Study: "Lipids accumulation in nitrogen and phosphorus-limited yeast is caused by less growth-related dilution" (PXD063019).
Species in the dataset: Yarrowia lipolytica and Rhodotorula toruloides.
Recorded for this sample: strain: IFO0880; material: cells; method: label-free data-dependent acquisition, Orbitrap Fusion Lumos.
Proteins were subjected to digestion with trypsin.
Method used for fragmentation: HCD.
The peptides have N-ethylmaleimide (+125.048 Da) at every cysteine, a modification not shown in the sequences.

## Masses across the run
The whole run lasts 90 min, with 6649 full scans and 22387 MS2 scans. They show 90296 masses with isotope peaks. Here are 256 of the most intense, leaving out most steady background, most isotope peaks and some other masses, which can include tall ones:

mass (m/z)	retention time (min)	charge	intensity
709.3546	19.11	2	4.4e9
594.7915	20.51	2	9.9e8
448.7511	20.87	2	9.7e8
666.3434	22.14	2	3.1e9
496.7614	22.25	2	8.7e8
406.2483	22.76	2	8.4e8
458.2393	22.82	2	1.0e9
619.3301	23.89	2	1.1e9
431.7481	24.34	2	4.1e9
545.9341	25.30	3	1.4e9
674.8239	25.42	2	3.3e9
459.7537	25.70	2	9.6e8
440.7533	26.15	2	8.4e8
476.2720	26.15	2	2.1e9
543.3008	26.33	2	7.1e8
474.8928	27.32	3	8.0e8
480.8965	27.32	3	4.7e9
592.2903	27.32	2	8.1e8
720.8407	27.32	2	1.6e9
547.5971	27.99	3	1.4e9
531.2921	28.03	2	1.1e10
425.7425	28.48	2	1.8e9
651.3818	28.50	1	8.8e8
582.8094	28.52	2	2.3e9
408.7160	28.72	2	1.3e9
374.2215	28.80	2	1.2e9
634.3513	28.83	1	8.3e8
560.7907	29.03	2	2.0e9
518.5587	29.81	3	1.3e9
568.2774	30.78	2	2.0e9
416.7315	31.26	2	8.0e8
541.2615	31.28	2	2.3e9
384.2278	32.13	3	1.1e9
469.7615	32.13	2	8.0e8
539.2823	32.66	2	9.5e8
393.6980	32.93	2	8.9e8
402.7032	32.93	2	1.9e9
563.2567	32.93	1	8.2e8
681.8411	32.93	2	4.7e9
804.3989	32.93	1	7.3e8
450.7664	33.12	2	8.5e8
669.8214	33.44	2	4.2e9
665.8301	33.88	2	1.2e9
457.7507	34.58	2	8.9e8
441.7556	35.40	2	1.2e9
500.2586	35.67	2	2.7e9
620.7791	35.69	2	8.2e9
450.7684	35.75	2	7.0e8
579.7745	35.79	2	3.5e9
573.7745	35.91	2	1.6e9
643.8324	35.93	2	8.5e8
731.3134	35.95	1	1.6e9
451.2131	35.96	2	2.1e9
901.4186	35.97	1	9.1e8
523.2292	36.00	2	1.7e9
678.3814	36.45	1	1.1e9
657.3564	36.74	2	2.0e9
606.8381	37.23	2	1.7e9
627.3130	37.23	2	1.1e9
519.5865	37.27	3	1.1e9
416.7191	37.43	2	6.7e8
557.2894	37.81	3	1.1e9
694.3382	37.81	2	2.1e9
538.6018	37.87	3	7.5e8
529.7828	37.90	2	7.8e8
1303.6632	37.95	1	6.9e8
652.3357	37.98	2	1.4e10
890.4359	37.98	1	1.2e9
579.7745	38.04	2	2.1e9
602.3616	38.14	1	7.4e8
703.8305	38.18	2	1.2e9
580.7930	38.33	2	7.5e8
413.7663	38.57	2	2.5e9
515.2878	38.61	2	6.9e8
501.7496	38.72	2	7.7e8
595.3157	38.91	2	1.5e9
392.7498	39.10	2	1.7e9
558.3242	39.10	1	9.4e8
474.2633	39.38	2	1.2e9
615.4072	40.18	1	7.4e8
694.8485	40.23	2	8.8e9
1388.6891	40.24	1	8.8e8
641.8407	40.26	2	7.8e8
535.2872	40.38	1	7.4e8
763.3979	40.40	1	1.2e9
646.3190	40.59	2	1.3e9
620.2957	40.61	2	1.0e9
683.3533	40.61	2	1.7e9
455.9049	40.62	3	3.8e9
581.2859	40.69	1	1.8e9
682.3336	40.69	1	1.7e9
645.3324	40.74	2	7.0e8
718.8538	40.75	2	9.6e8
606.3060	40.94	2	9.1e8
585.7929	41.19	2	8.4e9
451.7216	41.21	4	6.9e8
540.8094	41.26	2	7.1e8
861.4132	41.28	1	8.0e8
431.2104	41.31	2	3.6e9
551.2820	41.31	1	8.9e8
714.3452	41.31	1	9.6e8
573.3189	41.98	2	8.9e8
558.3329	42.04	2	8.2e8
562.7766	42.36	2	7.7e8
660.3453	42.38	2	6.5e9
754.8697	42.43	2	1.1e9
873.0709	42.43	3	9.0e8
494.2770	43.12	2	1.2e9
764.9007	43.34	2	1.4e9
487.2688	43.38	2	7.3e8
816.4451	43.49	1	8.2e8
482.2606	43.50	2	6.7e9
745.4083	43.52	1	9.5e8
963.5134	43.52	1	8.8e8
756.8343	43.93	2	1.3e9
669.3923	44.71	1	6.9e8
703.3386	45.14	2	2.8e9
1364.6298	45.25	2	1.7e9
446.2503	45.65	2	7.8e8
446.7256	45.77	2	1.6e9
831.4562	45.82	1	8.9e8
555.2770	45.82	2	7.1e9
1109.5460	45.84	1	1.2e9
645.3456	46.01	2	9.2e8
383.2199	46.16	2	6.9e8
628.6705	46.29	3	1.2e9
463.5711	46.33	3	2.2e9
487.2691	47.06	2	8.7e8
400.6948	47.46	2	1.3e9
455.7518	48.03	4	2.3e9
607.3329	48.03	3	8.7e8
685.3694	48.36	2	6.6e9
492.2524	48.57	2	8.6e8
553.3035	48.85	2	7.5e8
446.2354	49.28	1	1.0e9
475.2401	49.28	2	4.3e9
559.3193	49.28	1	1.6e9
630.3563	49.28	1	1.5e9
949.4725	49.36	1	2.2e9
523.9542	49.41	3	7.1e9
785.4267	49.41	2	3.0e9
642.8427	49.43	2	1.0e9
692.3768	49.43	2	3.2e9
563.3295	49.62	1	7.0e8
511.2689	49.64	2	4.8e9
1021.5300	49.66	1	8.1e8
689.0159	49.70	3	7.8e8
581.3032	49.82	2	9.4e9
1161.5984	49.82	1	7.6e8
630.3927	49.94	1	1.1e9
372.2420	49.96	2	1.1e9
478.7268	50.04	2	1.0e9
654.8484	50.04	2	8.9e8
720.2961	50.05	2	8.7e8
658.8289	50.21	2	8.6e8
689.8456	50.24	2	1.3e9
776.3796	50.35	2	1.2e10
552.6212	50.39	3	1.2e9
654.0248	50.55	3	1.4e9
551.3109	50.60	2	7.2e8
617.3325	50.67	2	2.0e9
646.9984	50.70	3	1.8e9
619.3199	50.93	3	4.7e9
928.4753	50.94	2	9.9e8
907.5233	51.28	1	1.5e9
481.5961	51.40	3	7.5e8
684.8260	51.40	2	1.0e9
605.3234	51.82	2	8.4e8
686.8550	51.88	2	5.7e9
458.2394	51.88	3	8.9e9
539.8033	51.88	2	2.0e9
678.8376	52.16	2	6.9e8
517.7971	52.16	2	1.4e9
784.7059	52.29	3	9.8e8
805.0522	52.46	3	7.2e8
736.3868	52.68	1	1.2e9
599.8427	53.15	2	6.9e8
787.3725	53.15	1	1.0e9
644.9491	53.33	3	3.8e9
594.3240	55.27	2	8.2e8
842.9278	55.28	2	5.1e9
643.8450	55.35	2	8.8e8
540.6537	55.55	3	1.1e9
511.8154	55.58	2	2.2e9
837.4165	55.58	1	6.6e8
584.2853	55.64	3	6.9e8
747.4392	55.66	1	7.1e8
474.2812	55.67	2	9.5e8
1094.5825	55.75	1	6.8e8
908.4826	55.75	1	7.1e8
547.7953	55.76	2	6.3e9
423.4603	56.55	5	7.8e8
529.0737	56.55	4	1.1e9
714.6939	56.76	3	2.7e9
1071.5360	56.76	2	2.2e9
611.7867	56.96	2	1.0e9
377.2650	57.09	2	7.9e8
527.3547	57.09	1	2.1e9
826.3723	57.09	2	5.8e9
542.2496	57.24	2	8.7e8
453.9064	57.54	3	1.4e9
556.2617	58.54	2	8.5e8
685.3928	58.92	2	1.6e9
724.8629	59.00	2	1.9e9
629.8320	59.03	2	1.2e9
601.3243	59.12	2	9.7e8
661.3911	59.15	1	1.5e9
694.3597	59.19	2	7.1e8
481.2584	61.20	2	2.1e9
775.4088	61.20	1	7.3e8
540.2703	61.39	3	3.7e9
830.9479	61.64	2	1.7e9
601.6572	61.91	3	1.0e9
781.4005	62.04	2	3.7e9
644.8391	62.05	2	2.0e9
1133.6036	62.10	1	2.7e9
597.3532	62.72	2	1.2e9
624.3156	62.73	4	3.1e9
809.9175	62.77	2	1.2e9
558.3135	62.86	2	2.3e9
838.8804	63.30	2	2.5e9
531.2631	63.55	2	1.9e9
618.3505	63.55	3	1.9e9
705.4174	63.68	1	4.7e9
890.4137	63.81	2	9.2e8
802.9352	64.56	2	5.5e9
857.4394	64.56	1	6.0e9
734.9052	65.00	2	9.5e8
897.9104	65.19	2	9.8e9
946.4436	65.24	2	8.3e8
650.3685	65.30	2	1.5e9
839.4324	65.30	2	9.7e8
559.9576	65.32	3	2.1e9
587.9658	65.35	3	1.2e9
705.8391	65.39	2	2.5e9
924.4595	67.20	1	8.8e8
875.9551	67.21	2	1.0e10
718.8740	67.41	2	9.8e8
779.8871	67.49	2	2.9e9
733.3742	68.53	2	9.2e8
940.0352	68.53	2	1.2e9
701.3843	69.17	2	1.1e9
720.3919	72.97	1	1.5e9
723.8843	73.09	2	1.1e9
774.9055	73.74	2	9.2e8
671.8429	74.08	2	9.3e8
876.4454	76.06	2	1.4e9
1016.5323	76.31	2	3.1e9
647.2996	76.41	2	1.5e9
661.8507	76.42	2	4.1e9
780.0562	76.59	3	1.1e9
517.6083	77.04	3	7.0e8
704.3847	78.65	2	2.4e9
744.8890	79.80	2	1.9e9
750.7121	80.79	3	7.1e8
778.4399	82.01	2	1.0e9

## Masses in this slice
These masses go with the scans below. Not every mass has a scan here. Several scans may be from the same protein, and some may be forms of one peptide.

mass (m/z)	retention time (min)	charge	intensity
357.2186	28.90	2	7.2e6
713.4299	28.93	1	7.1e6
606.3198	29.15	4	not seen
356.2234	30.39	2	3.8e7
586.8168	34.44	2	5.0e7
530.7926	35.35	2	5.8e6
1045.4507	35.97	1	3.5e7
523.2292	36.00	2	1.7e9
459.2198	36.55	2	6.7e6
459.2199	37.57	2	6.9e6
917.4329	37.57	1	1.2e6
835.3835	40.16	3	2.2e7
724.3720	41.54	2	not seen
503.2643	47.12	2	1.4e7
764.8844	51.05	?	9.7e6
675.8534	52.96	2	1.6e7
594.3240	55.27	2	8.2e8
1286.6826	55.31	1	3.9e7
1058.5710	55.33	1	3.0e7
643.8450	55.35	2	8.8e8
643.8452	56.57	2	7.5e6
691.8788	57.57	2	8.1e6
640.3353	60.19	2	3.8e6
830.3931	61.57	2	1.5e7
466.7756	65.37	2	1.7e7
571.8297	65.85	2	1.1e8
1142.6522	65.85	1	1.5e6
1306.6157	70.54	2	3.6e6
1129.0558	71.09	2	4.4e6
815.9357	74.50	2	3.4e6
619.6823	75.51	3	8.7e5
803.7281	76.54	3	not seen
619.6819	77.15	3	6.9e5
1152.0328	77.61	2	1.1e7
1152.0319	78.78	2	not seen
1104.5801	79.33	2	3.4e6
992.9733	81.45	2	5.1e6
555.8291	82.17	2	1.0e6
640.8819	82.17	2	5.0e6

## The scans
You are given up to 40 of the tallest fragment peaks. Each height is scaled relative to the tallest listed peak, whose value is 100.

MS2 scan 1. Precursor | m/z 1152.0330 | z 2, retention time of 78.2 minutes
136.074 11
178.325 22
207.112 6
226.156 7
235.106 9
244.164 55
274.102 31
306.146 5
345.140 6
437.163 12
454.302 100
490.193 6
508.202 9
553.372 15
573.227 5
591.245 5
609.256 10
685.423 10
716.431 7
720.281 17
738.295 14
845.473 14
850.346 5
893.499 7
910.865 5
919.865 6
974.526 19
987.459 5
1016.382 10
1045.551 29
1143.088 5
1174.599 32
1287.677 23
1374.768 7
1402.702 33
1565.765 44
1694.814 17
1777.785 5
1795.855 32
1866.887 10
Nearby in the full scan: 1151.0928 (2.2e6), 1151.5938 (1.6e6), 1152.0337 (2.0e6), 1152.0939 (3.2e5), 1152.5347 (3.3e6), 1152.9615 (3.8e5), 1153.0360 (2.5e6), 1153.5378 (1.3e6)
Best hit: SDAYATEYDLEAEEYVPLPK (secure, 99%)
Fragment ions:
454.302 → y4
244.164 → y2
1565.765 → y13
1402.702 → y12
1174.599 → y10
1795.855 → y15
274.102 → b3
1045.551 → y9
1287.677 → y11
974.526 → y8
1694.814 → y14
720.281 → b7-H2O
553.372 → y5
845.473 → y7
738.295 → b7
437.163 → b4
136.074 → immonium Y
609.256 → b6
1866.887 → y16
1016.382 → b9
235.106 → int AY
508.202 → b5
226.156 → y2-H2O
716.431 → y6
207.112 → int AY-CO
490.193 → b5-H2O
306.146 → int AYA
591.245 → b6-H2O

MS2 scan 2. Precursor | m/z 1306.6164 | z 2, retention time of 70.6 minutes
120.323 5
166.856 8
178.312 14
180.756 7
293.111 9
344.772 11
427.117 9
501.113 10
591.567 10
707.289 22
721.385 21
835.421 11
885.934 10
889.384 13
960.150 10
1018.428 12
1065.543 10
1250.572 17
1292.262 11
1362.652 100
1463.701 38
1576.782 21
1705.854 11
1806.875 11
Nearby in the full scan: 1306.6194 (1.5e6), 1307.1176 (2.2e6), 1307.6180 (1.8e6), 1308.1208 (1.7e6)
Best hit: EVYEGEVTELTPAETENPLSGYGK (probable, 90%)
Fragment ions:
1362.652 → y13
1463.701 → y14
707.289 → b6
721.385 → y7
1576.782 → y15
1250.572 → b11
889.384 → b8-H2O
1018.428 → b9-H2O
1806.875 → y17
293.111 → int YE

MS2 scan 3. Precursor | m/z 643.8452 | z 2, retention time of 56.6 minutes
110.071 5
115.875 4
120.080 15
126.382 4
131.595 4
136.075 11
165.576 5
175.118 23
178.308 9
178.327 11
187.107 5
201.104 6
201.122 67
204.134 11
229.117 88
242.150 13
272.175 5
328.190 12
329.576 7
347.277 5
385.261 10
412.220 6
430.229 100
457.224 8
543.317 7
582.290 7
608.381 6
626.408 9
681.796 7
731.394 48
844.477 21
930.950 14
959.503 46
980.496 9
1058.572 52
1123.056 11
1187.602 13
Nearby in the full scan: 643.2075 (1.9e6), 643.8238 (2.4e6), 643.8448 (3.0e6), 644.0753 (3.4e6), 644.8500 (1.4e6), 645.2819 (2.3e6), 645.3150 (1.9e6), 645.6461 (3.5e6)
Best hit: VEVDLSTIPEGK (secure, 99%)
Fragment ions:
430.229 → y4
229.117 → b2
201.122 → a2
1058.572 → y10
731.394 → y7
959.503 → y9
844.477 → y8
328.190 → b3
204.134 → y2
543.317 → y5
412.220 → y4-H2O
187.107 → y2-NH3

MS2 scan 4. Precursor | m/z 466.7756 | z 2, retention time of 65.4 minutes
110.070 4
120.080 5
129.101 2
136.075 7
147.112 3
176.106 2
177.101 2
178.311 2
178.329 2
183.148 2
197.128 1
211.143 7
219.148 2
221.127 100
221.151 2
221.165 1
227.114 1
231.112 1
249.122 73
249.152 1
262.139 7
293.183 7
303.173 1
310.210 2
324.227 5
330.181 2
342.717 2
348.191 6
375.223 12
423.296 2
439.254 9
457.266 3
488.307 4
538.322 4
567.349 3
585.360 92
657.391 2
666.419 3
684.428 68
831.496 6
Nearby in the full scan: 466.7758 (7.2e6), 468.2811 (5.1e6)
Best hit: TFVPLLDK (secure, 99%)
Fragment ions:
221.127 → a2
585.360 → y5
249.122 → b2
684.428 → y6
375.223 → y3
439.254 → int PLLD
211.143 → int PL
293.183 → y5++
262.139 → y2
348.191 → b3
831.496 → y7
324.227 → int PLL
120.080 → immonium F
488.307 → y4
567.349 → y5-H2O
666.419 → y6-H2O
147.112 → y1
183.148 → int PL-CO
129.101 → y1-H2O
342.717 → y6++
423.296 → int VPLL
310.210 → int VPL
330.181 → b3-H2O
197.128 → int VP
231.112 → b2-H2O

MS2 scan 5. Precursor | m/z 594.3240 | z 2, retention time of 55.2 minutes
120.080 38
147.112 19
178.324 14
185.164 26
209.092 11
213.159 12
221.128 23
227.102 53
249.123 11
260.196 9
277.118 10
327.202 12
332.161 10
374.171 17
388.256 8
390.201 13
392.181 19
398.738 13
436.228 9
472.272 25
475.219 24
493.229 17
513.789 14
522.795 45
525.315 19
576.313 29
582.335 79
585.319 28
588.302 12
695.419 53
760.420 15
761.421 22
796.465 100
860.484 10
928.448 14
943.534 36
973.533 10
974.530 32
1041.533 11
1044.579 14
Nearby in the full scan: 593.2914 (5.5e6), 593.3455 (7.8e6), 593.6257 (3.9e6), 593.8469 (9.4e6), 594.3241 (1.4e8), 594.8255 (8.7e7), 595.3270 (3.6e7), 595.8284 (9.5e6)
Best hit: (+42.01)-TTFTLGHQLK (secure, 99%)
Fragment ions:
796.465 → y7
582.335 → y5
227.102 → b2-H2O
695.419 → y6
522.795 → y9++
120.080 → immonium F
943.534 → y8
585.319 → precursor-H2O++
472.272 → y8++
475.219 → b4-H2O
221.128 → int TF-CO
525.315 → y4
147.112 → y1
392.181 → b3
374.171 → b3-H2O
493.229 → b4
928.448 → b8
513.789 → y9-H2O++
1044.579 → y9
398.738 → y7++
588.302 → b5-H2O
249.123 → int TF
1041.533 → b9
260.196 → y2
436.228 → int LGHQ
388.256 → y3

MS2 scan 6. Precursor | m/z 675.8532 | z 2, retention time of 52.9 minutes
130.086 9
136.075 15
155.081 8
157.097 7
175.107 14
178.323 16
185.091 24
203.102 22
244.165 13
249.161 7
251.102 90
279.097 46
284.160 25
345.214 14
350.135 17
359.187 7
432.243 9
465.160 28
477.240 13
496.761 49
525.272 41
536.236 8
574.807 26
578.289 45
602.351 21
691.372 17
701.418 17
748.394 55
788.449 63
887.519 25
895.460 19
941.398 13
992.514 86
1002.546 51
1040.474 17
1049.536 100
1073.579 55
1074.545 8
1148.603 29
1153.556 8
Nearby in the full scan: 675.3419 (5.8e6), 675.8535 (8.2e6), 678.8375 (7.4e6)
Best hit: TTVGPFGITSQSR (secure, 99%)
Fragment ions:
1049.536 → y10
992.514 → y9
748.394 → y7
496.761 → y9++
578.289 → y5
525.272 → y10++
1148.603 → y11
574.807 → y11++
284.160 → b3-H2O
185.091 → b2-H2O
203.102 → b2
895.460 → y8
691.372 → y6
175.107 → a2
477.240 → y4
155.081 → int GP
157.097 → int VG
Probably mixed in: DYADVSVAVSTPK, 2+, precursor 676.34. Ions: y2 244.165, b2 279.097, y3 345.214, b3 350.135, y4 432.243, b4 465.160, y6 602.351, y7 701.418, y8 788.449, y9 887.519, y10 1002.546, y11 1073.579

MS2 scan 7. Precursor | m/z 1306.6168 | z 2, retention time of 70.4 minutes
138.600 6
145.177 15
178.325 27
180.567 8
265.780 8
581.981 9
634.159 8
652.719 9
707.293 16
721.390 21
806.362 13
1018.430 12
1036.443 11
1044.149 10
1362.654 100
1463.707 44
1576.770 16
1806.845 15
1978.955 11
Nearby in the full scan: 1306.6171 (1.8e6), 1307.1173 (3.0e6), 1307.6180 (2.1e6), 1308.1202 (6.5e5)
Same precursor as scan 2 and at about the same time. Recurring here: that scan's b6, y7, y13, y14, y15 and y17.
Best hit: EVYEGEVTELTPAETENPLSGYGK (probable, 90%)
Fragment ions:
1362.654 → y13
1463.707 → y14
721.390 → y7
1576.770 → y15
707.293 → b6
1806.845 → y17
806.362 → b7
1018.430 → b9-H2O
1036.443 → b9

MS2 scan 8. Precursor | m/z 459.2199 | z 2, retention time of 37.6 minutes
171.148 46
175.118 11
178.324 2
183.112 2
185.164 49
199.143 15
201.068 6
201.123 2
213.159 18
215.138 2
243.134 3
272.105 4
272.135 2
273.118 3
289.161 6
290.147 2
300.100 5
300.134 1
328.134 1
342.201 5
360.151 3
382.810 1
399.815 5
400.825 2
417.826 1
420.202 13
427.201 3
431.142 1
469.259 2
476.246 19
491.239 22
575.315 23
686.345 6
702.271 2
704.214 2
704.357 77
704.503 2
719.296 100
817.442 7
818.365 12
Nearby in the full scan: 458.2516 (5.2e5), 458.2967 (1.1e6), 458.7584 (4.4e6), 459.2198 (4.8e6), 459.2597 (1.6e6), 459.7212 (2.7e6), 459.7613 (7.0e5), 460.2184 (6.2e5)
Best hit: VVCAMGGR (secure, 99%)
Fragment ions:
719.296 → y6
171.148 → a2
491.239 → y5
199.143 → b2
420.202 → y4
818.365 → y7
175.118 → y1
289.161 → y3
300.100 → int CA
272.105 → int CA-CO
360.151 → y6++
427.201 → b3
272.135 → y3-NH3
702.271 → y6-NH3
328.134 → int VC
431.142 → int CAM

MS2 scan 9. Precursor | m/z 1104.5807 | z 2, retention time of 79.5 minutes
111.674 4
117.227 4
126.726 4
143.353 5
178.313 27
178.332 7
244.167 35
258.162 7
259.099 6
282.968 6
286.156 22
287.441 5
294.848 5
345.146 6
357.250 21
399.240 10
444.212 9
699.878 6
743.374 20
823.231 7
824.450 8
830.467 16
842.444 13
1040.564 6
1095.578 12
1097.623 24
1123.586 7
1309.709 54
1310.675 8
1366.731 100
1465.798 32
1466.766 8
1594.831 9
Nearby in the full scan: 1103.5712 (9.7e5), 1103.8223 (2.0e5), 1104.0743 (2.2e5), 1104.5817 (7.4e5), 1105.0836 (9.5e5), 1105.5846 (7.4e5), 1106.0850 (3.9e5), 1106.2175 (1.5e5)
Best hit: VWLSQEVGPDGPLGESTVLPK (secure, 99%)
Fragment ions:
1366.731 → y14
1309.709 → y13
244.167 → y2
1465.798 → y15
1097.623 → y11
286.156 → b2
357.250 → y3
743.374 → b6
830.467 → y8
842.444 → b7
1095.578 → precursor-H2O++
399.240 → b3
444.212 → int SQEV
1594.831 → y16
258.162 → a2

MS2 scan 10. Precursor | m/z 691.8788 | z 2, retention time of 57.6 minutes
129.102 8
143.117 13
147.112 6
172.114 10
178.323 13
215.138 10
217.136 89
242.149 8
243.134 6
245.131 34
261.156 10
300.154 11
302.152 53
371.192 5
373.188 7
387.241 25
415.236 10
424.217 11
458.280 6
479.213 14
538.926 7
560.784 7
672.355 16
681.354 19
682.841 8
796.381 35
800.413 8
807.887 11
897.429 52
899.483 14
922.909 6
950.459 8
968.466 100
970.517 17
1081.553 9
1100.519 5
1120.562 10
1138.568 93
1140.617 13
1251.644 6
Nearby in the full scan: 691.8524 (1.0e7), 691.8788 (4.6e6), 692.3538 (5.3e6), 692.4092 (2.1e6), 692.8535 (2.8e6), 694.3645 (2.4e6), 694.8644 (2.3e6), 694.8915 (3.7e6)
Best hit: IEGLAVQPEALDK (probable, 90%)
Fragment ions:
970.517 → y9
672.355 → y6
899.483 → y8
1140.617 → y11
300.154 → b3
215.138 → a2
800.413 → y7
129.102 → y1-H2O
1251.644 → y12-H2O
147.112 → y1
243.134 → b2
Probably mixed in: MIGIATDGSLYNK, 2+, precursor 691.85. Ions: b2 245.131, y2 261.156, b3 302.152, b4 415.236, y3 424.217, y6 681.354, y7 796.381, y8 897.429, y9 968.466, y10 1081.553, y11 1138.568

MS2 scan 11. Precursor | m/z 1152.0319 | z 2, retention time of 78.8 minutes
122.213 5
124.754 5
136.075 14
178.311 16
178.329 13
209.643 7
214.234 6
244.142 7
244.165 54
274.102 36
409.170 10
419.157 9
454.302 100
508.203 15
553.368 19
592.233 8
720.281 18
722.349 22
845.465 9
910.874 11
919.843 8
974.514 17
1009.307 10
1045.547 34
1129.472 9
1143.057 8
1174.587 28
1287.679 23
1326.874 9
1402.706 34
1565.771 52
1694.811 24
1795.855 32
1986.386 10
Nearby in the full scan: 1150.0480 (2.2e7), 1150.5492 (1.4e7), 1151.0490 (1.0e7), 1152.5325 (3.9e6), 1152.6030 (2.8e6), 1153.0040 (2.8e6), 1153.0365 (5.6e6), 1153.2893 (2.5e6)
Same precursor as scan 1. The peaks in common include that scan's y8, y9, y10, y11, y12, y13, y14 and y15.
Best hit: SDAYATEYDLEAEEYVPLPK (secure, 99%)
Fragment ions:
454.302 → y4
244.165 → y2
1565.771 → y13
274.102 → b3
1402.706 → y12
1045.547 → y9
1795.855 → y15
1174.587 → y10
1694.811 → y14
1287.679 → y11
553.368 → y5
720.281 → b7-H2O
974.514 → y8
508.203 → b5
136.075 → immonium Y
1129.472 → b10
845.465 → y7
419.157 → b4-H2O

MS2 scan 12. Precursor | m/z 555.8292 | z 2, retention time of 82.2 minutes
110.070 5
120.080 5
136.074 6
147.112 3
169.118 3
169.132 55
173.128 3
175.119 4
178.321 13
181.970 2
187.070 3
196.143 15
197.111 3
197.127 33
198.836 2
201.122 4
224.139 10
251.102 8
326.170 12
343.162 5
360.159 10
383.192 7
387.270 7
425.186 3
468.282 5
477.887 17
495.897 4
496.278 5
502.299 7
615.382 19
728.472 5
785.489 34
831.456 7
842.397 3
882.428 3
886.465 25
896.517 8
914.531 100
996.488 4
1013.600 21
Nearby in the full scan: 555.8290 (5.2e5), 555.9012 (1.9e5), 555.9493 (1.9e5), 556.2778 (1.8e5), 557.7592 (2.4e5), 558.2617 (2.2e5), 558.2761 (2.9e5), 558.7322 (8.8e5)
Best hit: PVEGIIDVIR (secure, 99%)
Fragment ions:
914.531 → y8
169.132 → a2
785.489 → y7
197.127 → b2
1013.600 → y9
615.382 → y5
326.170 → b3
896.517 → y8-H2O
387.270 → y3
502.299 → y4
383.192 → b4
728.472 → y6
468.282 → a5
496.278 → b5
175.119 → y1
187.070 → int EG

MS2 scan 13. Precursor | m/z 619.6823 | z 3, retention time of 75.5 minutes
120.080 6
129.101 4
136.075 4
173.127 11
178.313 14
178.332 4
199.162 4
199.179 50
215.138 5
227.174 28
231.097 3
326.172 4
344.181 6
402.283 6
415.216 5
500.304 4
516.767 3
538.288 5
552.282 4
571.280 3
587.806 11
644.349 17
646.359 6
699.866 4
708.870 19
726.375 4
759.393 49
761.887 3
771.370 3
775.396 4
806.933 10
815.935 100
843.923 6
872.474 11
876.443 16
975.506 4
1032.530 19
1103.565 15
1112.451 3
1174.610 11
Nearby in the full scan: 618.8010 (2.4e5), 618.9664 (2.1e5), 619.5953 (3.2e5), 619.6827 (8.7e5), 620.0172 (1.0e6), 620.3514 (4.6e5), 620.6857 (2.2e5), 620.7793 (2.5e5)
Best hit: LILTELAAGVTEEDVRK (secure, 99%)
Fragment ions:
815.935 → y15++
199.179 → a2
759.393 → y14++
227.174 → b2
708.870 → y13++
1032.530 → y9
644.349 → y12++
876.443 → y7
1103.565 → y10
872.474 → y16++
587.806 → y11++
1174.610 → y11
806.933 → y15-H2O++
344.181 → int LTE
646.359 → y5
402.283 → y3
215.138 → int LT
415.216 → int TELA
699.866 → y13-H2O++
775.396 → y6
326.172 → int LTE-H2O
975.506 → y8
129.101 → y1-H2O
552.282 → y10++
231.097 → int TE
516.767 → y9++

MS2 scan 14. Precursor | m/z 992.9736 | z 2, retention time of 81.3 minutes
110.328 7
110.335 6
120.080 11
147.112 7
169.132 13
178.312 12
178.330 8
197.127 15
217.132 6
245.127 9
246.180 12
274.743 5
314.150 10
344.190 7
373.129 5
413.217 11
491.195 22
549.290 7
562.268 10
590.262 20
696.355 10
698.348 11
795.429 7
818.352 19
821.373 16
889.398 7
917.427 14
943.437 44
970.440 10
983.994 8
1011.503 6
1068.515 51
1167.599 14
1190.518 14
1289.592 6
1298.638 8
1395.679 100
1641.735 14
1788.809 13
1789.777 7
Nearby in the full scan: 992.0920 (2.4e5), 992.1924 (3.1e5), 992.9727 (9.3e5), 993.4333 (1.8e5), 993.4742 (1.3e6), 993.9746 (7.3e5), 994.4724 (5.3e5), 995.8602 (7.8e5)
Best hit: VP(+15.99)FCPMVGSEVFSSEVK with an M+2 precursor (uncertain, 50%) / VPFCPM(+15.99)VGSEVFSSEVK with an M+2 precursor (outside chance, 30%)
Fragment ions (top candidate):
1395.679 → y13
1068.515 → y10
1167.599 → y11
246.180 → y2
120.080 → immonium F
698.348 → y13++
696.355 → y6
1298.638 → y12
795.429 → y7
147.112 → y1
549.290 → y5
1011.503 → y9

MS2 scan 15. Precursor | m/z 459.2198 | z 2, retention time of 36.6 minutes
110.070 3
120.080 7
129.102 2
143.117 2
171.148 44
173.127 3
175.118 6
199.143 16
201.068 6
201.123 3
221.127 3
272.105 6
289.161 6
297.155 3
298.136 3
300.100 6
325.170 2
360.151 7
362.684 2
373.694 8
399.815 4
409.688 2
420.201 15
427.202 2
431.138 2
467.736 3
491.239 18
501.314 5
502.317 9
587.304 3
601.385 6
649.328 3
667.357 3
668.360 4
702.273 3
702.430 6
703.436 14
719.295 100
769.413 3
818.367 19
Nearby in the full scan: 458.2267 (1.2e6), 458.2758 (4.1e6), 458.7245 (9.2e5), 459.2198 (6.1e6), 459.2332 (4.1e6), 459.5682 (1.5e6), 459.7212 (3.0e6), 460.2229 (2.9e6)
The same precursor as scan 8. The peaks in common include scan 8's b3, y1, y3, y4, y5, y6, y6++ and y7.
Best hit: VVCAMGGR (secure, 99%)
Fragment ions:
719.295 → y6
171.148 → a2
818.367 → y7
491.239 → y5
199.143 → b2
420.201 → y4
360.151 → y6++
175.118 → y1
300.100 → int CA
272.105 → int CA-CO
289.161 → y3
702.273 → y6-NH3
409.688 → y7++
427.202 → b3
431.138 → int CAM

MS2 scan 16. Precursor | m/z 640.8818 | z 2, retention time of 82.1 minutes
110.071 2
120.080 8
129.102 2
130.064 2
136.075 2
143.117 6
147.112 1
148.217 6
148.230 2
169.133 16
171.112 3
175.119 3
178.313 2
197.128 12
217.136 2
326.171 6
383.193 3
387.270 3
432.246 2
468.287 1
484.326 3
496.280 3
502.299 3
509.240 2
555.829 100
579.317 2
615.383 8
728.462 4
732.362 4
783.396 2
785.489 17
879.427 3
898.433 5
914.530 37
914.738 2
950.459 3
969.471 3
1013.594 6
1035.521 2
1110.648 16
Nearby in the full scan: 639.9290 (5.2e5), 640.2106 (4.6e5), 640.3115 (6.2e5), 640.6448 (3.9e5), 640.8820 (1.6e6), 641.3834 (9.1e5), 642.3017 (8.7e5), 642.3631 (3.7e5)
Against scan 12, the neutral mass is about 170.11 Da heavier. The two peak together, so the shorter may have broken off the longer in the ion source. The peaks in common include scan 12's y1, y3, y4, y5, y6, y7, y8 and y9. Shifted by that mass: scan 12's b3 to 496.280 (b5 here).
Best hit: AVPVEGIIDVIR (secure, 99%)
Fragment ions:
555.829 → y10++
914.530 → y8
785.489 → y7
1110.648 → y10
169.133 → int VP-CO
197.128 → int VP
615.383 → y5
1013.594 → y9
143.117 → a2
326.171 → int PVE
728.462 → y6
387.270 → y3
171.112 → b2
175.119 → y1
502.299 → y4
383.193 → int PVEG
496.280 → b5

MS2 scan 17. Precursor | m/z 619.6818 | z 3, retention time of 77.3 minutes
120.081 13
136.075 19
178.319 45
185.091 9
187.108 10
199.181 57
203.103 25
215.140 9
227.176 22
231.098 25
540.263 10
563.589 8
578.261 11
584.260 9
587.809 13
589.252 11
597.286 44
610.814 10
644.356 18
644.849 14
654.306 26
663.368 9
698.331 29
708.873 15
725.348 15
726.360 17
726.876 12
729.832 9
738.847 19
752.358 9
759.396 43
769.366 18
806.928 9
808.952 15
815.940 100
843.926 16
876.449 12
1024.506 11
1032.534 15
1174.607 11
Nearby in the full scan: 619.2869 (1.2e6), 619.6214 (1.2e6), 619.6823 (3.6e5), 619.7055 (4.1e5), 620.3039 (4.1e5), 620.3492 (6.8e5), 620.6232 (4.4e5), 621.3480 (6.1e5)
Same precursor as scan 13, but 2 min later. Recurring here: scan 13's y7, y9, y11, y11++, y12++, y13++, y14++ and y15++.
Best hit: LILTELAAGVTEEDVRK (probable, 90%)
Fragment ions:
815.940 → y15++
199.181 → a2
759.396 → y14++
227.176 → b2
644.356 → y12++
708.873 → y13++
1032.534 → y9
587.809 → y11++
876.449 → y7
1174.607 → y11
806.928 → y15-H2O++

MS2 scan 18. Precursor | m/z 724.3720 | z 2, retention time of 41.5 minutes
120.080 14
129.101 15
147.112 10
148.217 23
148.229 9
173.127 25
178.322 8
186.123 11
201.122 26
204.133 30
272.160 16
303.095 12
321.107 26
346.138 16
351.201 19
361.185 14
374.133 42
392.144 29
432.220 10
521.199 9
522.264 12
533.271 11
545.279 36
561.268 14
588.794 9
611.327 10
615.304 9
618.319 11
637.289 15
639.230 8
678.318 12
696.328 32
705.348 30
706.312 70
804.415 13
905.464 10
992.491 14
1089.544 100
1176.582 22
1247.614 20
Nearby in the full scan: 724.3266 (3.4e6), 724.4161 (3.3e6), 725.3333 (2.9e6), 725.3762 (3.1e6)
Best hit: SLASPSTVSGAVSER (secure, 99%)
Fragment ions:
1089.544 → y11
545.279 → y11++
705.348 → y7
201.122 → b2
173.127 → a2
1176.582 → y12
1247.614 → y13
272.160 → b3
992.491 → y10
804.415 → y8
618.319 → y6
905.464 → y9
615.304 → y13-H2O++
588.794 → y12++

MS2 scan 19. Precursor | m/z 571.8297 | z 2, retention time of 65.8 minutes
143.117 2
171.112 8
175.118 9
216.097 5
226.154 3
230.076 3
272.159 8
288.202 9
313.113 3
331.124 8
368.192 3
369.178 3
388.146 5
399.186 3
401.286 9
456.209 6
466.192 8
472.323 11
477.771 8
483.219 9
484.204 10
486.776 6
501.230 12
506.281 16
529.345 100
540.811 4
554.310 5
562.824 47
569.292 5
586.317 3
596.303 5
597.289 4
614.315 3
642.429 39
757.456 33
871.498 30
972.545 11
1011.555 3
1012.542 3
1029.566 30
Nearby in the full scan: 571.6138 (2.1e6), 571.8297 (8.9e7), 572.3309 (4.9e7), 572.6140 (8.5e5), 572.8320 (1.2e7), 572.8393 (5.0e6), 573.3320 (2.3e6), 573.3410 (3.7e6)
Best hit: LGTNDIGAILR (secure, 99%)
Fragment ions:
529.345 → y5
562.824 → precursor-H2O++
642.429 → y6
757.456 → y7
1029.566 → y10
871.498 → y8
506.281 → y10-H2O++
501.230 → b5
972.545 → y9
472.323 → y4
484.204 → b5-NH3
401.286 → y3
288.202 → y2
483.219 → b5-H2O
175.118 → y1
171.112 → b2
477.771 → y9-H2O++
272.159 → b3
331.124 → int TND
486.776 → y9++
596.303 → b6-H2O
388.146 → int GTND
216.097 → int TN
597.289 → b6-NH3
313.113 → int TND-H2O
369.178 → b4-NH3
586.317 → a6
368.192 → b4-H2O
614.315 → b6
1012.542 → y10-NH3
1011.555 → y10-H2O
230.076 → int ND
143.117 → a2

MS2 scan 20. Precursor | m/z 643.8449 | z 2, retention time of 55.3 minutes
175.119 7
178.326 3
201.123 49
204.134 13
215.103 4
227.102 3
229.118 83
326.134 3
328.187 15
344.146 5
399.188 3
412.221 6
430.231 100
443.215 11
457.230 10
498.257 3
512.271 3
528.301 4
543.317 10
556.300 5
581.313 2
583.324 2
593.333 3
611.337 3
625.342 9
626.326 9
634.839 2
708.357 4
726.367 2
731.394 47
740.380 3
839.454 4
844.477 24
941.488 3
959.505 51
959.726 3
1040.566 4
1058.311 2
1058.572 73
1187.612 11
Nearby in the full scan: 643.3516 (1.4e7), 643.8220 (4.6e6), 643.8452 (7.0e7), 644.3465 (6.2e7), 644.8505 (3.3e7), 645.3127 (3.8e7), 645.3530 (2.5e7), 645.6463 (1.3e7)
The same precursor as scan 3. Recurring here: that scan's b3, y2, y4, y5, y7, y8, y9 and y10.
Best hit: VEVDLSTIPEGK (secure, 99%)
Fragment ions:
430.231 → y4
229.118 → b2
1058.572 → y10
959.505 → y9
201.123 → a2
731.394 → y7
844.477 → y8
328.187 → b3
204.134 → y2
443.215 → b4
1187.612 → y11
543.317 → y5
457.230 → int EVDL
412.221 → y4-H2O
556.300 → b5
344.146 → int EVD
839.454 → b8-H2O
1040.566 → y10-H2O
215.103 → int VD
528.301 → a5
326.134 → int EVD-H2O
227.102 → int PE
941.488 → y9-H2O
726.367 → b7-H2O
634.839 → precursor-H2O++

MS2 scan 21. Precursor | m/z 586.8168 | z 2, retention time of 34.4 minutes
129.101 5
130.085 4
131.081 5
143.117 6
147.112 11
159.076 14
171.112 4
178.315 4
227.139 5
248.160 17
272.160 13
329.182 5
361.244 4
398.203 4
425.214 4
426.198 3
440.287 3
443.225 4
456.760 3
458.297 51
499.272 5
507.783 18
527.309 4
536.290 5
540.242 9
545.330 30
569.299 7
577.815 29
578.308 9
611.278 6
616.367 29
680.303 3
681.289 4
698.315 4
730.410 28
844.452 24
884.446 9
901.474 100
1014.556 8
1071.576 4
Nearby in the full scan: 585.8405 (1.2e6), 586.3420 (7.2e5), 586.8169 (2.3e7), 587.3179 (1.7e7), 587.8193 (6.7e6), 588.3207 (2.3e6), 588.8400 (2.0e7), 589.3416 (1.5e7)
Best hit: TGLGNNASPLTK (secure, 99%)
Fragment ions:
901.474 → y9
458.297 → y4
545.330 → y5
616.367 → y6
577.815 → precursor-H2O++
730.410 → y7
844.452 → y8
507.783 → y10++
248.160 → y2
159.076 → b2
272.160 → b3
147.112 → y1
578.308 → precursor-NH3++
540.242 → b6-NH3
884.446 → y9-NH3
1014.556 → y10
611.278 → b7-NH3
143.117 → int GL-CO
329.182 → b4
536.290 → y11++
131.081 → a2
129.101 → y1-H2O
499.272 → y10-NH3++
698.315 → b8-NH3
443.225 → b5
130.085 → y1-NH3
1071.576 → y11
425.214 → b5-H2O
361.244 → y3
171.112 → int GL
440.287 → y4-H2O
426.198 → b5-NH3

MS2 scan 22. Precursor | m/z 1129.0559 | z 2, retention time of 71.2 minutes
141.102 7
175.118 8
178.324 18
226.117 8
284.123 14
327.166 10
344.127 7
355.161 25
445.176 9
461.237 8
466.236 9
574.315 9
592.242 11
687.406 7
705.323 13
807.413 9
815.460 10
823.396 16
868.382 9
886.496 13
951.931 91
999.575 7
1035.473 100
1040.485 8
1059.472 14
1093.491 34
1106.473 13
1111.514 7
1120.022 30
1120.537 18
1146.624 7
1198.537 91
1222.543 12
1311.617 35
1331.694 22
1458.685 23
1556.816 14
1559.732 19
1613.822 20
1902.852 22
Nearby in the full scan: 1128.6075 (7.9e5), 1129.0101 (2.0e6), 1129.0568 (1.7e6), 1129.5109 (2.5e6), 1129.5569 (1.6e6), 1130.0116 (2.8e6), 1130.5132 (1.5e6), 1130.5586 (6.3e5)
Best hit: LNNNGMGPQGGAM(+15.99)IAGALLENAK (probable, 90%)
Fragment ions:
1093.491 → b12-H2O
1331.694 → y14
1613.822 → y17
1120.537 → precursor-NH3++
1556.816 → y16
886.496 → y9
815.460 → y8
574.315 → y5
807.413 → y17++
461.237 → y4
687.406 → y6
1111.514 → b12
999.575 → y10
1146.624 → y11

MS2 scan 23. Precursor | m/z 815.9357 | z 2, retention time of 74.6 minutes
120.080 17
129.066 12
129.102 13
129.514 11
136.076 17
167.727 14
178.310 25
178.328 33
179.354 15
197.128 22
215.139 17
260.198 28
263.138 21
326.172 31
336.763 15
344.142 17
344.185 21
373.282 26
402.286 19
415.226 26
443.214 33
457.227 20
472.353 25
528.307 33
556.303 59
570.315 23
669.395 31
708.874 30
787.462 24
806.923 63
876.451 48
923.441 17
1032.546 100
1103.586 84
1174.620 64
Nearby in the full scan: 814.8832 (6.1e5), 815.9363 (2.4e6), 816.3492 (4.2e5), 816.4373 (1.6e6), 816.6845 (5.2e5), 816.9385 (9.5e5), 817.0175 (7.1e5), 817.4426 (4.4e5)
Against scan 17, the neutral mass is about 226.17 Da lighter. The peaks in common include that scan's y7, y9, y11 and y13++.
Best hit: LTELAAGVTEEDVRK (secure, 99%)
Fragment ions:
1032.546 → y9
1103.586 → y10
1174.620 → y11
806.923 → precursor-H2O++
876.451 → y7
528.307 → b5
326.172 → b3-H2O
708.874 → y13++
415.226 → int TELA
197.128 → b2-H2O
344.185 → b3
402.286 → y3
215.139 → b2
129.102 → y1-H2O
129.066 → int AG

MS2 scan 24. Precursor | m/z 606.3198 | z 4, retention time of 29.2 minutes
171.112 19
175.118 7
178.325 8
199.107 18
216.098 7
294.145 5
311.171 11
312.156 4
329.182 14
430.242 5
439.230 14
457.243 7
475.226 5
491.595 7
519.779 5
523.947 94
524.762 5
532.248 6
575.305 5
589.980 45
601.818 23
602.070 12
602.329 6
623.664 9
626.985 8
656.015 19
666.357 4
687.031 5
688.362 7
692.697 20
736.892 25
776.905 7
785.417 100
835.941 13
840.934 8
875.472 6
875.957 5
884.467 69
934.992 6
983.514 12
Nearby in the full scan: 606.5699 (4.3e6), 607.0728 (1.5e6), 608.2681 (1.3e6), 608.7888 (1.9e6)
Best hit: QSLQPTPTPPPRPSHAQTAPSAR (secure, 99%)
Fragment ions:
785.417 → y15++
523.947 → y15+++
884.467 → y17++
589.980 → y17+++
736.892 → y14++
601.818 → precursor-H2O++++
656.015 → y19+++
171.112 → int PT-CO
199.107 → int PT
329.182 → b3
439.230 → b4-H2O
835.941 → y16++
602.070 → precursor-NH3++++
983.514 → y19++
311.171 → b3-H2O
623.664 → y18+++
216.098 → b2
776.905 → y15-NH3++
491.595 → y14+++
175.118 → y1
457.243 → b4
688.362 → y13++
602.329 → y6
934.992 → y18++
430.242 → y4
875.957 → y17-NH3++
575.305 → int PRPSH
312.156 → b3-NH3

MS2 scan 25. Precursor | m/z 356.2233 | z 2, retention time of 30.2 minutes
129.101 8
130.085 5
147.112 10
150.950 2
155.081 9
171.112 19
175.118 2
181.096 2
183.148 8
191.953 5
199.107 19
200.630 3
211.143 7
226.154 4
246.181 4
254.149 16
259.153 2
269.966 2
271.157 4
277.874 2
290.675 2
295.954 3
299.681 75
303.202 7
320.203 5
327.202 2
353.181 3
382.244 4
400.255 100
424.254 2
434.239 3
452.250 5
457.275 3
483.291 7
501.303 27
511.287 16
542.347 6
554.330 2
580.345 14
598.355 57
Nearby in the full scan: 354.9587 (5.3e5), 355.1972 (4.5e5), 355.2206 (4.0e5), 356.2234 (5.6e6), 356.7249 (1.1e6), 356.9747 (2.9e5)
Best hit: LPTPGVK (secure, 99%)
Fragment ions:
400.255 → y4
299.681 → y6++
598.355 → y6
501.303 → y5
199.107 → int PT
171.112 → int PT-CO
254.149 → int PGV
580.345 → y6-H2O
147.112 → y1
155.081 → int PG
183.148 → a2
129.101 → y1-H2O
303.202 → y3
211.143 → b2
483.291 → y5-H2O
130.085 → y1-NH3
452.250 → int PTPGV
382.244 → y4-H2O
246.181 → y2
200.630 → y4++
353.181 → int PTPG
181.096 → int PT-H2O
290.675 → y6-H2O++

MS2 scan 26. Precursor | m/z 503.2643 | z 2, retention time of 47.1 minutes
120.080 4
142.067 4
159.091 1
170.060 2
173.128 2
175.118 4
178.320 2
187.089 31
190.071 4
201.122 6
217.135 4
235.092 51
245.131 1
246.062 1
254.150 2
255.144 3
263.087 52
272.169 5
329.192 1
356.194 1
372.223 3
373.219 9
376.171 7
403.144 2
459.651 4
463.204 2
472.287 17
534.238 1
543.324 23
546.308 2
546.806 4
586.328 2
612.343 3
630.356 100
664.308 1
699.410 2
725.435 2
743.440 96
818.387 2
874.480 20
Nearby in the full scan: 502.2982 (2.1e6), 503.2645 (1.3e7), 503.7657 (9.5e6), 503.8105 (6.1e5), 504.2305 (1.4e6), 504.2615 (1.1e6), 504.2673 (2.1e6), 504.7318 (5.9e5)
Best hit: MMISAVTPR (secure, 99%)
Fragment ions:
630.356 → y6
743.440 → y7
263.087 → b2
235.092 → a2
543.324 → y5
874.480 → y8
472.287 → y4
373.219 → y3
376.171 → b3
201.122 → int IS
272.169 → y2
217.135 → int MI-CO
175.118 → y1
255.144 → y2-NH3
372.223 → y7++
612.343 → y6-H2O
173.128 → int IS-CO
725.435 → y7-H2O
463.204 → b4
356.194 → y3-NH3
245.131 → int MI
534.238 → b5

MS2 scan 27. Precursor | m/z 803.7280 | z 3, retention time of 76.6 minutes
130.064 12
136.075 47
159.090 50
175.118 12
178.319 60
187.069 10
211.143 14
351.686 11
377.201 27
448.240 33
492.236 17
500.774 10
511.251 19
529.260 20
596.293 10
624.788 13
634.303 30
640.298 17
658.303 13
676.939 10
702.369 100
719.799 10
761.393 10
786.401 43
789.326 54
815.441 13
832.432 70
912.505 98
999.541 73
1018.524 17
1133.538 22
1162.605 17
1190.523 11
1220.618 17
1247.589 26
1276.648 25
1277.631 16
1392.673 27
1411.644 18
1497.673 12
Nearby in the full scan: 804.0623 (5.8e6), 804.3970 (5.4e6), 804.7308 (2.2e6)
Best hit: QRLESFAWDGGYSPLPLTEDK (secure, 99%)
Fragment ions:
702.369 → y6
912.505 → y8
999.541 → y9
832.432 → b7
159.090 → immonium W
136.075 → immonium Y
448.240 → y8-NH3++
1247.589 → b11
1276.648 → y12
1133.538 → b9
1162.605 → y10
492.236 → y4
1018.524 → b8
211.143 → int PL
815.441 → y7
1497.673 → b13
351.686 → y6++
761.393 → b6

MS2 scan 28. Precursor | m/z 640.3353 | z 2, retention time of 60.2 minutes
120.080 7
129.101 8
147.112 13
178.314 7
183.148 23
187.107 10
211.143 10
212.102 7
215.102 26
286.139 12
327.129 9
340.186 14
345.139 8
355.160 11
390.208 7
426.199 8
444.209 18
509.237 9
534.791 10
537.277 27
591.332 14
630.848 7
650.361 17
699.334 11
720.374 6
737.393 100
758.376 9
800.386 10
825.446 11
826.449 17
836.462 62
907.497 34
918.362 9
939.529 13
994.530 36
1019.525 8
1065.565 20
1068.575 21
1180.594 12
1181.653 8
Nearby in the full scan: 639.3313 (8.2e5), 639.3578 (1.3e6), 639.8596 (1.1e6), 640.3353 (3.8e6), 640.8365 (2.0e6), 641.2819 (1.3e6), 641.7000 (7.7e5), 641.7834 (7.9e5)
Best hit: VN(+0.98)ASAVSLFQSR (secure, 99%)
Fragment ions:
737.393 → y6
836.462 → y7
994.530 → y9
907.497 → y8
537.277 → y4
215.102 → b2
1065.565 → y10
444.209 → b5
650.361 → y5
1180.594 → y11
286.139 → b3
355.160 → b4-H2O
187.107 → a2
426.199 → b5-H2O
345.139 → int N(+0.98)ASA
390.208 → y3
120.080 → immonium F

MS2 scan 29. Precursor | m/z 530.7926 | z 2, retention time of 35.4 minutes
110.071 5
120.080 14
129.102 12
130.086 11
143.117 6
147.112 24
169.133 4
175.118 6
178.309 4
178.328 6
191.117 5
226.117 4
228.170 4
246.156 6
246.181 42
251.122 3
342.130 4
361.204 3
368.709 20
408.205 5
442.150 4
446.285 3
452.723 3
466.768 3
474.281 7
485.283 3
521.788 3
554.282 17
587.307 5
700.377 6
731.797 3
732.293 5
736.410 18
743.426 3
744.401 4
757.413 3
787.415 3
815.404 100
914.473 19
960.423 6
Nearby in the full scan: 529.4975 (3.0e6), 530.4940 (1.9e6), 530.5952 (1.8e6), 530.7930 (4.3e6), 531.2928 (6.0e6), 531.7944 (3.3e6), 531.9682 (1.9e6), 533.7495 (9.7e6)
Best hit: FRGIPEDVK (secure, 99%)
Fragment ions:
815.404 → b7
246.181 → y2
147.112 → y1
914.473 → b8
120.080 → immonium F
129.102 → y1-H2O
130.086 → y1-NH3
474.281 → b4
700.377 → b6
587.307 → y5
408.205 → b7++
228.170 → y2-H2O
342.130 → int PED
757.413 → y7
521.788 → precursor-H2O++
446.285 → a4

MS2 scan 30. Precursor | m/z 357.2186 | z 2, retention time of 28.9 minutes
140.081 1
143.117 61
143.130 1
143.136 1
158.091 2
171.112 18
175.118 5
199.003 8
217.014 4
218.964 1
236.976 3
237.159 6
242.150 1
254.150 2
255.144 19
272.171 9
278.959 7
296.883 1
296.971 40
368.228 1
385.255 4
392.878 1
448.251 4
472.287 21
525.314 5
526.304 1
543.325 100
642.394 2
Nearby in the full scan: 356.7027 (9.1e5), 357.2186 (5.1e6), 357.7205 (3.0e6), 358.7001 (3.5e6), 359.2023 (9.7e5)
Best hit: AVASLPR (secure, 99%)
Fragment ions:
543.325 → y5
143.117 → a2
472.287 → y4
255.144 → y2-NH3
171.112 → b2
272.171 → y2
175.118 → y1
525.314 → y5-H2O
385.255 → y3
642.394 → y6
158.091 → y1-NH3
242.150 → b3
368.228 → y3-NH3
526.304 → y5-NH3

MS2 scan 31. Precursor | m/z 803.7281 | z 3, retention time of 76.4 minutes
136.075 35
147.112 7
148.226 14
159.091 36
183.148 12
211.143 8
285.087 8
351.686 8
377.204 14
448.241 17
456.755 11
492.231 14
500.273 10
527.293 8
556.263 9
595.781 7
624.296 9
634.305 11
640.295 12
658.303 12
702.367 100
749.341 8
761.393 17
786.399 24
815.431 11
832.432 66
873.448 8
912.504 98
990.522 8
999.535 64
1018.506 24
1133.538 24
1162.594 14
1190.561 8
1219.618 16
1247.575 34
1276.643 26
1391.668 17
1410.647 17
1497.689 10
Same precursor as scan 27 and at about the same time. Recurring here: scan 27's b13, y4, y6, y6++, y8, y9, y10 and y12.
Best hit: QRLESFAWDGGYSPLPLTEDK (secure, 99%)
Fragment ions:
702.367 → y6
912.504 → y8
832.432 → b7
999.535 → y9
159.091 → immonium W
136.075 → immonium Y
1247.575 → b11
1276.643 → y12
1018.506 → b8
1133.538 → b9
1410.647 → b12
761.393 → b6
448.241 → y8-NH3++
1391.668 → y13
1219.618 → y11
1162.594 → y10
492.231 → y4
183.148 → int PL-CO
456.755 → y8++
1497.689 → b13
500.273 → y9++
624.296 → b11++
556.263 → int PLTED
211.143 → int PL
351.686 → y6++
749.341 → b13++
527.293 → b4
1190.561 → b10
147.112 → y1
595.781 → b10++

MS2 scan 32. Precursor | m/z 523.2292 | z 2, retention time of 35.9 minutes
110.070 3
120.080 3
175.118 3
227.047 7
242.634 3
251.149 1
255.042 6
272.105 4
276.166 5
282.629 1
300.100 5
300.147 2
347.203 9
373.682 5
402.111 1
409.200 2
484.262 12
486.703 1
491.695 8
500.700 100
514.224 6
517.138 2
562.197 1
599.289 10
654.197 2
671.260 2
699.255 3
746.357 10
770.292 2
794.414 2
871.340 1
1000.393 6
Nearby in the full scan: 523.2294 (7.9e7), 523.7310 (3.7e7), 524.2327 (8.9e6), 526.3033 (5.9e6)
Best hit: CAFDHATR (secure, 99%)
Fragment ions:
484.262 → y4
746.357 → y6
599.289 → y5
347.203 → y3
514.224 → precursor-H2O++
300.100 → b2
373.682 → y6++
276.166 → y2
272.105 → a2
175.118 → y1
242.634 → y4++
699.255 → b5
120.080 → immonium F
110.070 → immonium H
671.260 → a5
300.147 → y5++
409.200 → y7++
770.292 → b6
871.340 → b7
562.197 → b4

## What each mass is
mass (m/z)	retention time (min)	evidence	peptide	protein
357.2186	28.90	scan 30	AVASLPR	DNA mismatch repair protein MSH5 (A0A511KK81)
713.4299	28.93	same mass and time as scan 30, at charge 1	AVASLPR	DNA mismatch repair protein MSH5 (A0A511KK81)
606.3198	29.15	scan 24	QSLQPTPTPPPRPSHAQTAPSAR	Proteophosphoglycan ppg4 (A0A0K3CMV7)
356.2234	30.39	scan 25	LPTPGVK	DNA-directed RNA polymerase subunit (A0A2T0AIQ4)
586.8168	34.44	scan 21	TGLGNNASPLTK	DNA-directed RNA polymerase subunit (A0A2T0AIQ4)
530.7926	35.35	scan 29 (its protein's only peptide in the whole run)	FRGIPEDVK	Vacuolar protein sorting-associated protein 35 (A0A0K3CT53) (rests on one peptide)
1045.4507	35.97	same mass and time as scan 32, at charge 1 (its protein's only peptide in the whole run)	CAFDHATR	Complex III subunit 7 (A0A2T0A7X4) (rests on one peptide)
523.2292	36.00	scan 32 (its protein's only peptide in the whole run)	CAFDHATR	Complex III subunit 7 (A0A2T0A7X4) (rests on one peptide)
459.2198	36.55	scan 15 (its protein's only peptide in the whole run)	VVCAMGGR	BY PROTMAP: gi|472584823|gb|EMS22398.1| cell cycle arrest protein BUB3 [Rhodosporidium toruloides NP11] gi|647401042|emb|CDR46980.1| RHTO0S13e04346g1_1 [Rhodosporidium toruloides] (A0A0K3CRC7) (rests on one peptide)
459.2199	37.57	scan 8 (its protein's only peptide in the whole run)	VVCAMGGR	BY PROTMAP: gi|472584823|gb|EMS22398.1| cell cycle arrest protein BUB3 [Rhodosporidium toruloides NP11] gi|647401042|emb|CDR46980.1| RHTO0S13e04346g1_1 [Rhodosporidium toruloides] (A0A0K3CRC7) (rests on one peptide)
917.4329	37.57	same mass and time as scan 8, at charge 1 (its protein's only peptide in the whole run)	VVCAMGGR	BY PROTMAP: gi|472584823|gb|EMS22398.1| cell cycle arrest protein BUB3 [Rhodosporidium toruloides NP11] gi|647401042|emb|CDR46980.1| RHTO0S13e04346g1_1 [Rhodosporidium toruloides] (A0A0K3CRC7) (rests on one peptide)
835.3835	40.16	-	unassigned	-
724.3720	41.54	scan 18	SLASPSTVSGAVSER	DNA-directed RNA polymerase subunit (A0A2T0AIQ4)
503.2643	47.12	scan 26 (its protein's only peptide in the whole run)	MMISAVTPR	FGENESH: predicted gene_2.382 protein (A0A0K3C9N9) (rests on one peptide)
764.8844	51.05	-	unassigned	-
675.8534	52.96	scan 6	TTVGPFGITSQSR	Cytochrome b-c1 complex subunit Rieske, mitochondrial (A0A0K3CGZ5)
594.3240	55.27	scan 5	(+42.01)-TTFTLGHQLK	BY PROTMAP: gi|342320572|gb|EGU12512.1| putative Ran GTPase activator [Rhodotorula glutinis ATCC 204091] (A0A0K3CDJ9)
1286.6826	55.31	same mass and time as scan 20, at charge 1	VEVDLSTIPEGK	Cytochrome b-c1 complex subunit Rieske, mitochondrial (A0A0K3CGZ5)
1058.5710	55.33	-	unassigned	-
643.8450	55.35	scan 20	VEVDLSTIPEGK	Cytochrome b-c1 complex subunit Rieske, mitochondrial (A0A0K3CGZ5)
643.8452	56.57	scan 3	VEVDLSTIPEGK	Cytochrome b-c1 complex subunit Rieske, mitochondrial (A0A0K3CGZ5)
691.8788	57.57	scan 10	IEGLAVQPEALDK	RuvB-like helicase (A0A0K3C6S2)
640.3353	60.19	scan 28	VN(+0.98)ASAVSLFQSR	Cytochrome b-c1 complex subunit Rieske, mitochondrial (A0A0K3CGZ5)
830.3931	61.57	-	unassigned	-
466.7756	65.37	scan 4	TFVPLLDK	DNA-directed RNA polymerase subunit (A0A2T0AIQ4)
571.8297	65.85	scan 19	LGTNDIGAILR	DNA-directed RNA polymerase subunit (A0A2T0AIQ4)
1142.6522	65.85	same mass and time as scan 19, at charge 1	LGTNDIGAILR	DNA-directed RNA polymerase subunit (A0A2T0AIQ4)
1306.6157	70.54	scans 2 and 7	EVYEGEVTELTPAETENPLSGYGK	RuvB-like helicase (A0A0K3C6S2)
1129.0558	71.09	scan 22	LNNNGMGPQGGAM(+15.99)IAGALLENAK	BY PROTMAP: gi|342320572|gb|EGU12512.1| putative Ran GTPase activator [Rhodotorula glutinis ATCC 204091] (A0A0K3CDJ9)
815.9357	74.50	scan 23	LTELAAGVTEEDVRK	Succinyl-CoA:3-ketoacid-coenzyme A transferase (A0A061B1Q2)
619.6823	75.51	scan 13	LILTELAAGVTEEDVRK	Succinyl-CoA:3-ketoacid-coenzyme A transferase (A0A061B1Q2)
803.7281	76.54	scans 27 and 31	QRLESFAWDGGYSPLPLTEDK	Proteophosphoglycan ppg4 (A0A0K3CMV7)
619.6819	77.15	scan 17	LILTELAAGVTEEDVRK	Succinyl-CoA:3-ketoacid-coenzyme A transferase (A0A061B1Q2)
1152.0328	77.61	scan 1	SDAYATEYDLEAEEYVPLPK	RuvB-like helicase (A0A0K3C6S2)
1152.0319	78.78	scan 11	SDAYATEYDLEAEEYVPLPK	RuvB-like helicase (A0A0K3C6S2)
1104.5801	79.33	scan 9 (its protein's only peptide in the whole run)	VWLSQEVGPDGPLGESTVLPK	FGENESH: predicted gene_1.738 protein (A0A0K3C8E4) (rests on one peptide)
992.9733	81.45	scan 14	VP(+15.99)FCPMVGSEVFSSEVK with an M+2 precursor (site uncertain)	RuvB-like helicase (A0A0K3C6S2)
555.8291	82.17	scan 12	PVEGIIDVIR	Nicotinamide-nucleotide adenylyltransferase (A0A2T0A5A4)
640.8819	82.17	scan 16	AVPVEGIIDVIR	Nicotinamide-nucleotide adenylyltransferase (A0A2T0A5A4)

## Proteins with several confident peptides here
- Scans 1, 2, 7, 10, 11 and 14: 4 peptides of RuvB-like helicase (FGENESH: predicted gene_1.26, A0A0K3C6S2). These scans cover residues 92-108, 130-153, 207-226 and 391-403 of its 467 residues.
- Scans 3, 6, 20 and 28: 3 peptides of Cytochrome b-c1 complex subunit Rieske, mitochondrial (FGENESH: predicted gene_4.93, A0A0K3CGZ5). These scans cover residues 60-84 and 156-167 of its 278 residues.
- Scans 4, 18, 19, 21 and 25: 5 peptides of DNA-directed RNA polymerase subunit (AAT19DRAFT_8942, A0A2T0AIQ4). These scans cover residues 522-528, 1207-1221, 1419-1426, 1659-1669 and 1719-1730 of its 1782 residues.
- Scans 5 and 22: 2 peptides of BY PROTMAP: gi|342320572|gb|EGU12512.1| putative Ran GTPase activator [Rhodotorula glutinis ATCC 204091] (FGENESH: predicted gene_7.25, A0A0K3CDJ9). These scans cover residues 2-11 and 127-149 of its 404 residues.
- Scans 12 and 16: 2 peptides of Nicotinamide-nucleotide adenylyltransferase (AAT19DRAFT_15957, A0A2T0A5A4). These scans cover residues 271-282 of its 289 residues.
- Scans 13, 17 and 23: 2 peptides of Succinyl-CoA:3-ketoacid-coenzyme A transferase (RHTO0S_06e02872g, A0A061B1Q2). These scans cover residues 486-502 of its 519 residues.
- Scans 24, 27 and 31: 2 peptides of Proteophosphoglycan ppg4 (FGENESH: predicted gene_8.232, A0A0K3CMV7). These scans cover residues 75-97 and 159-179 of its 636 residues.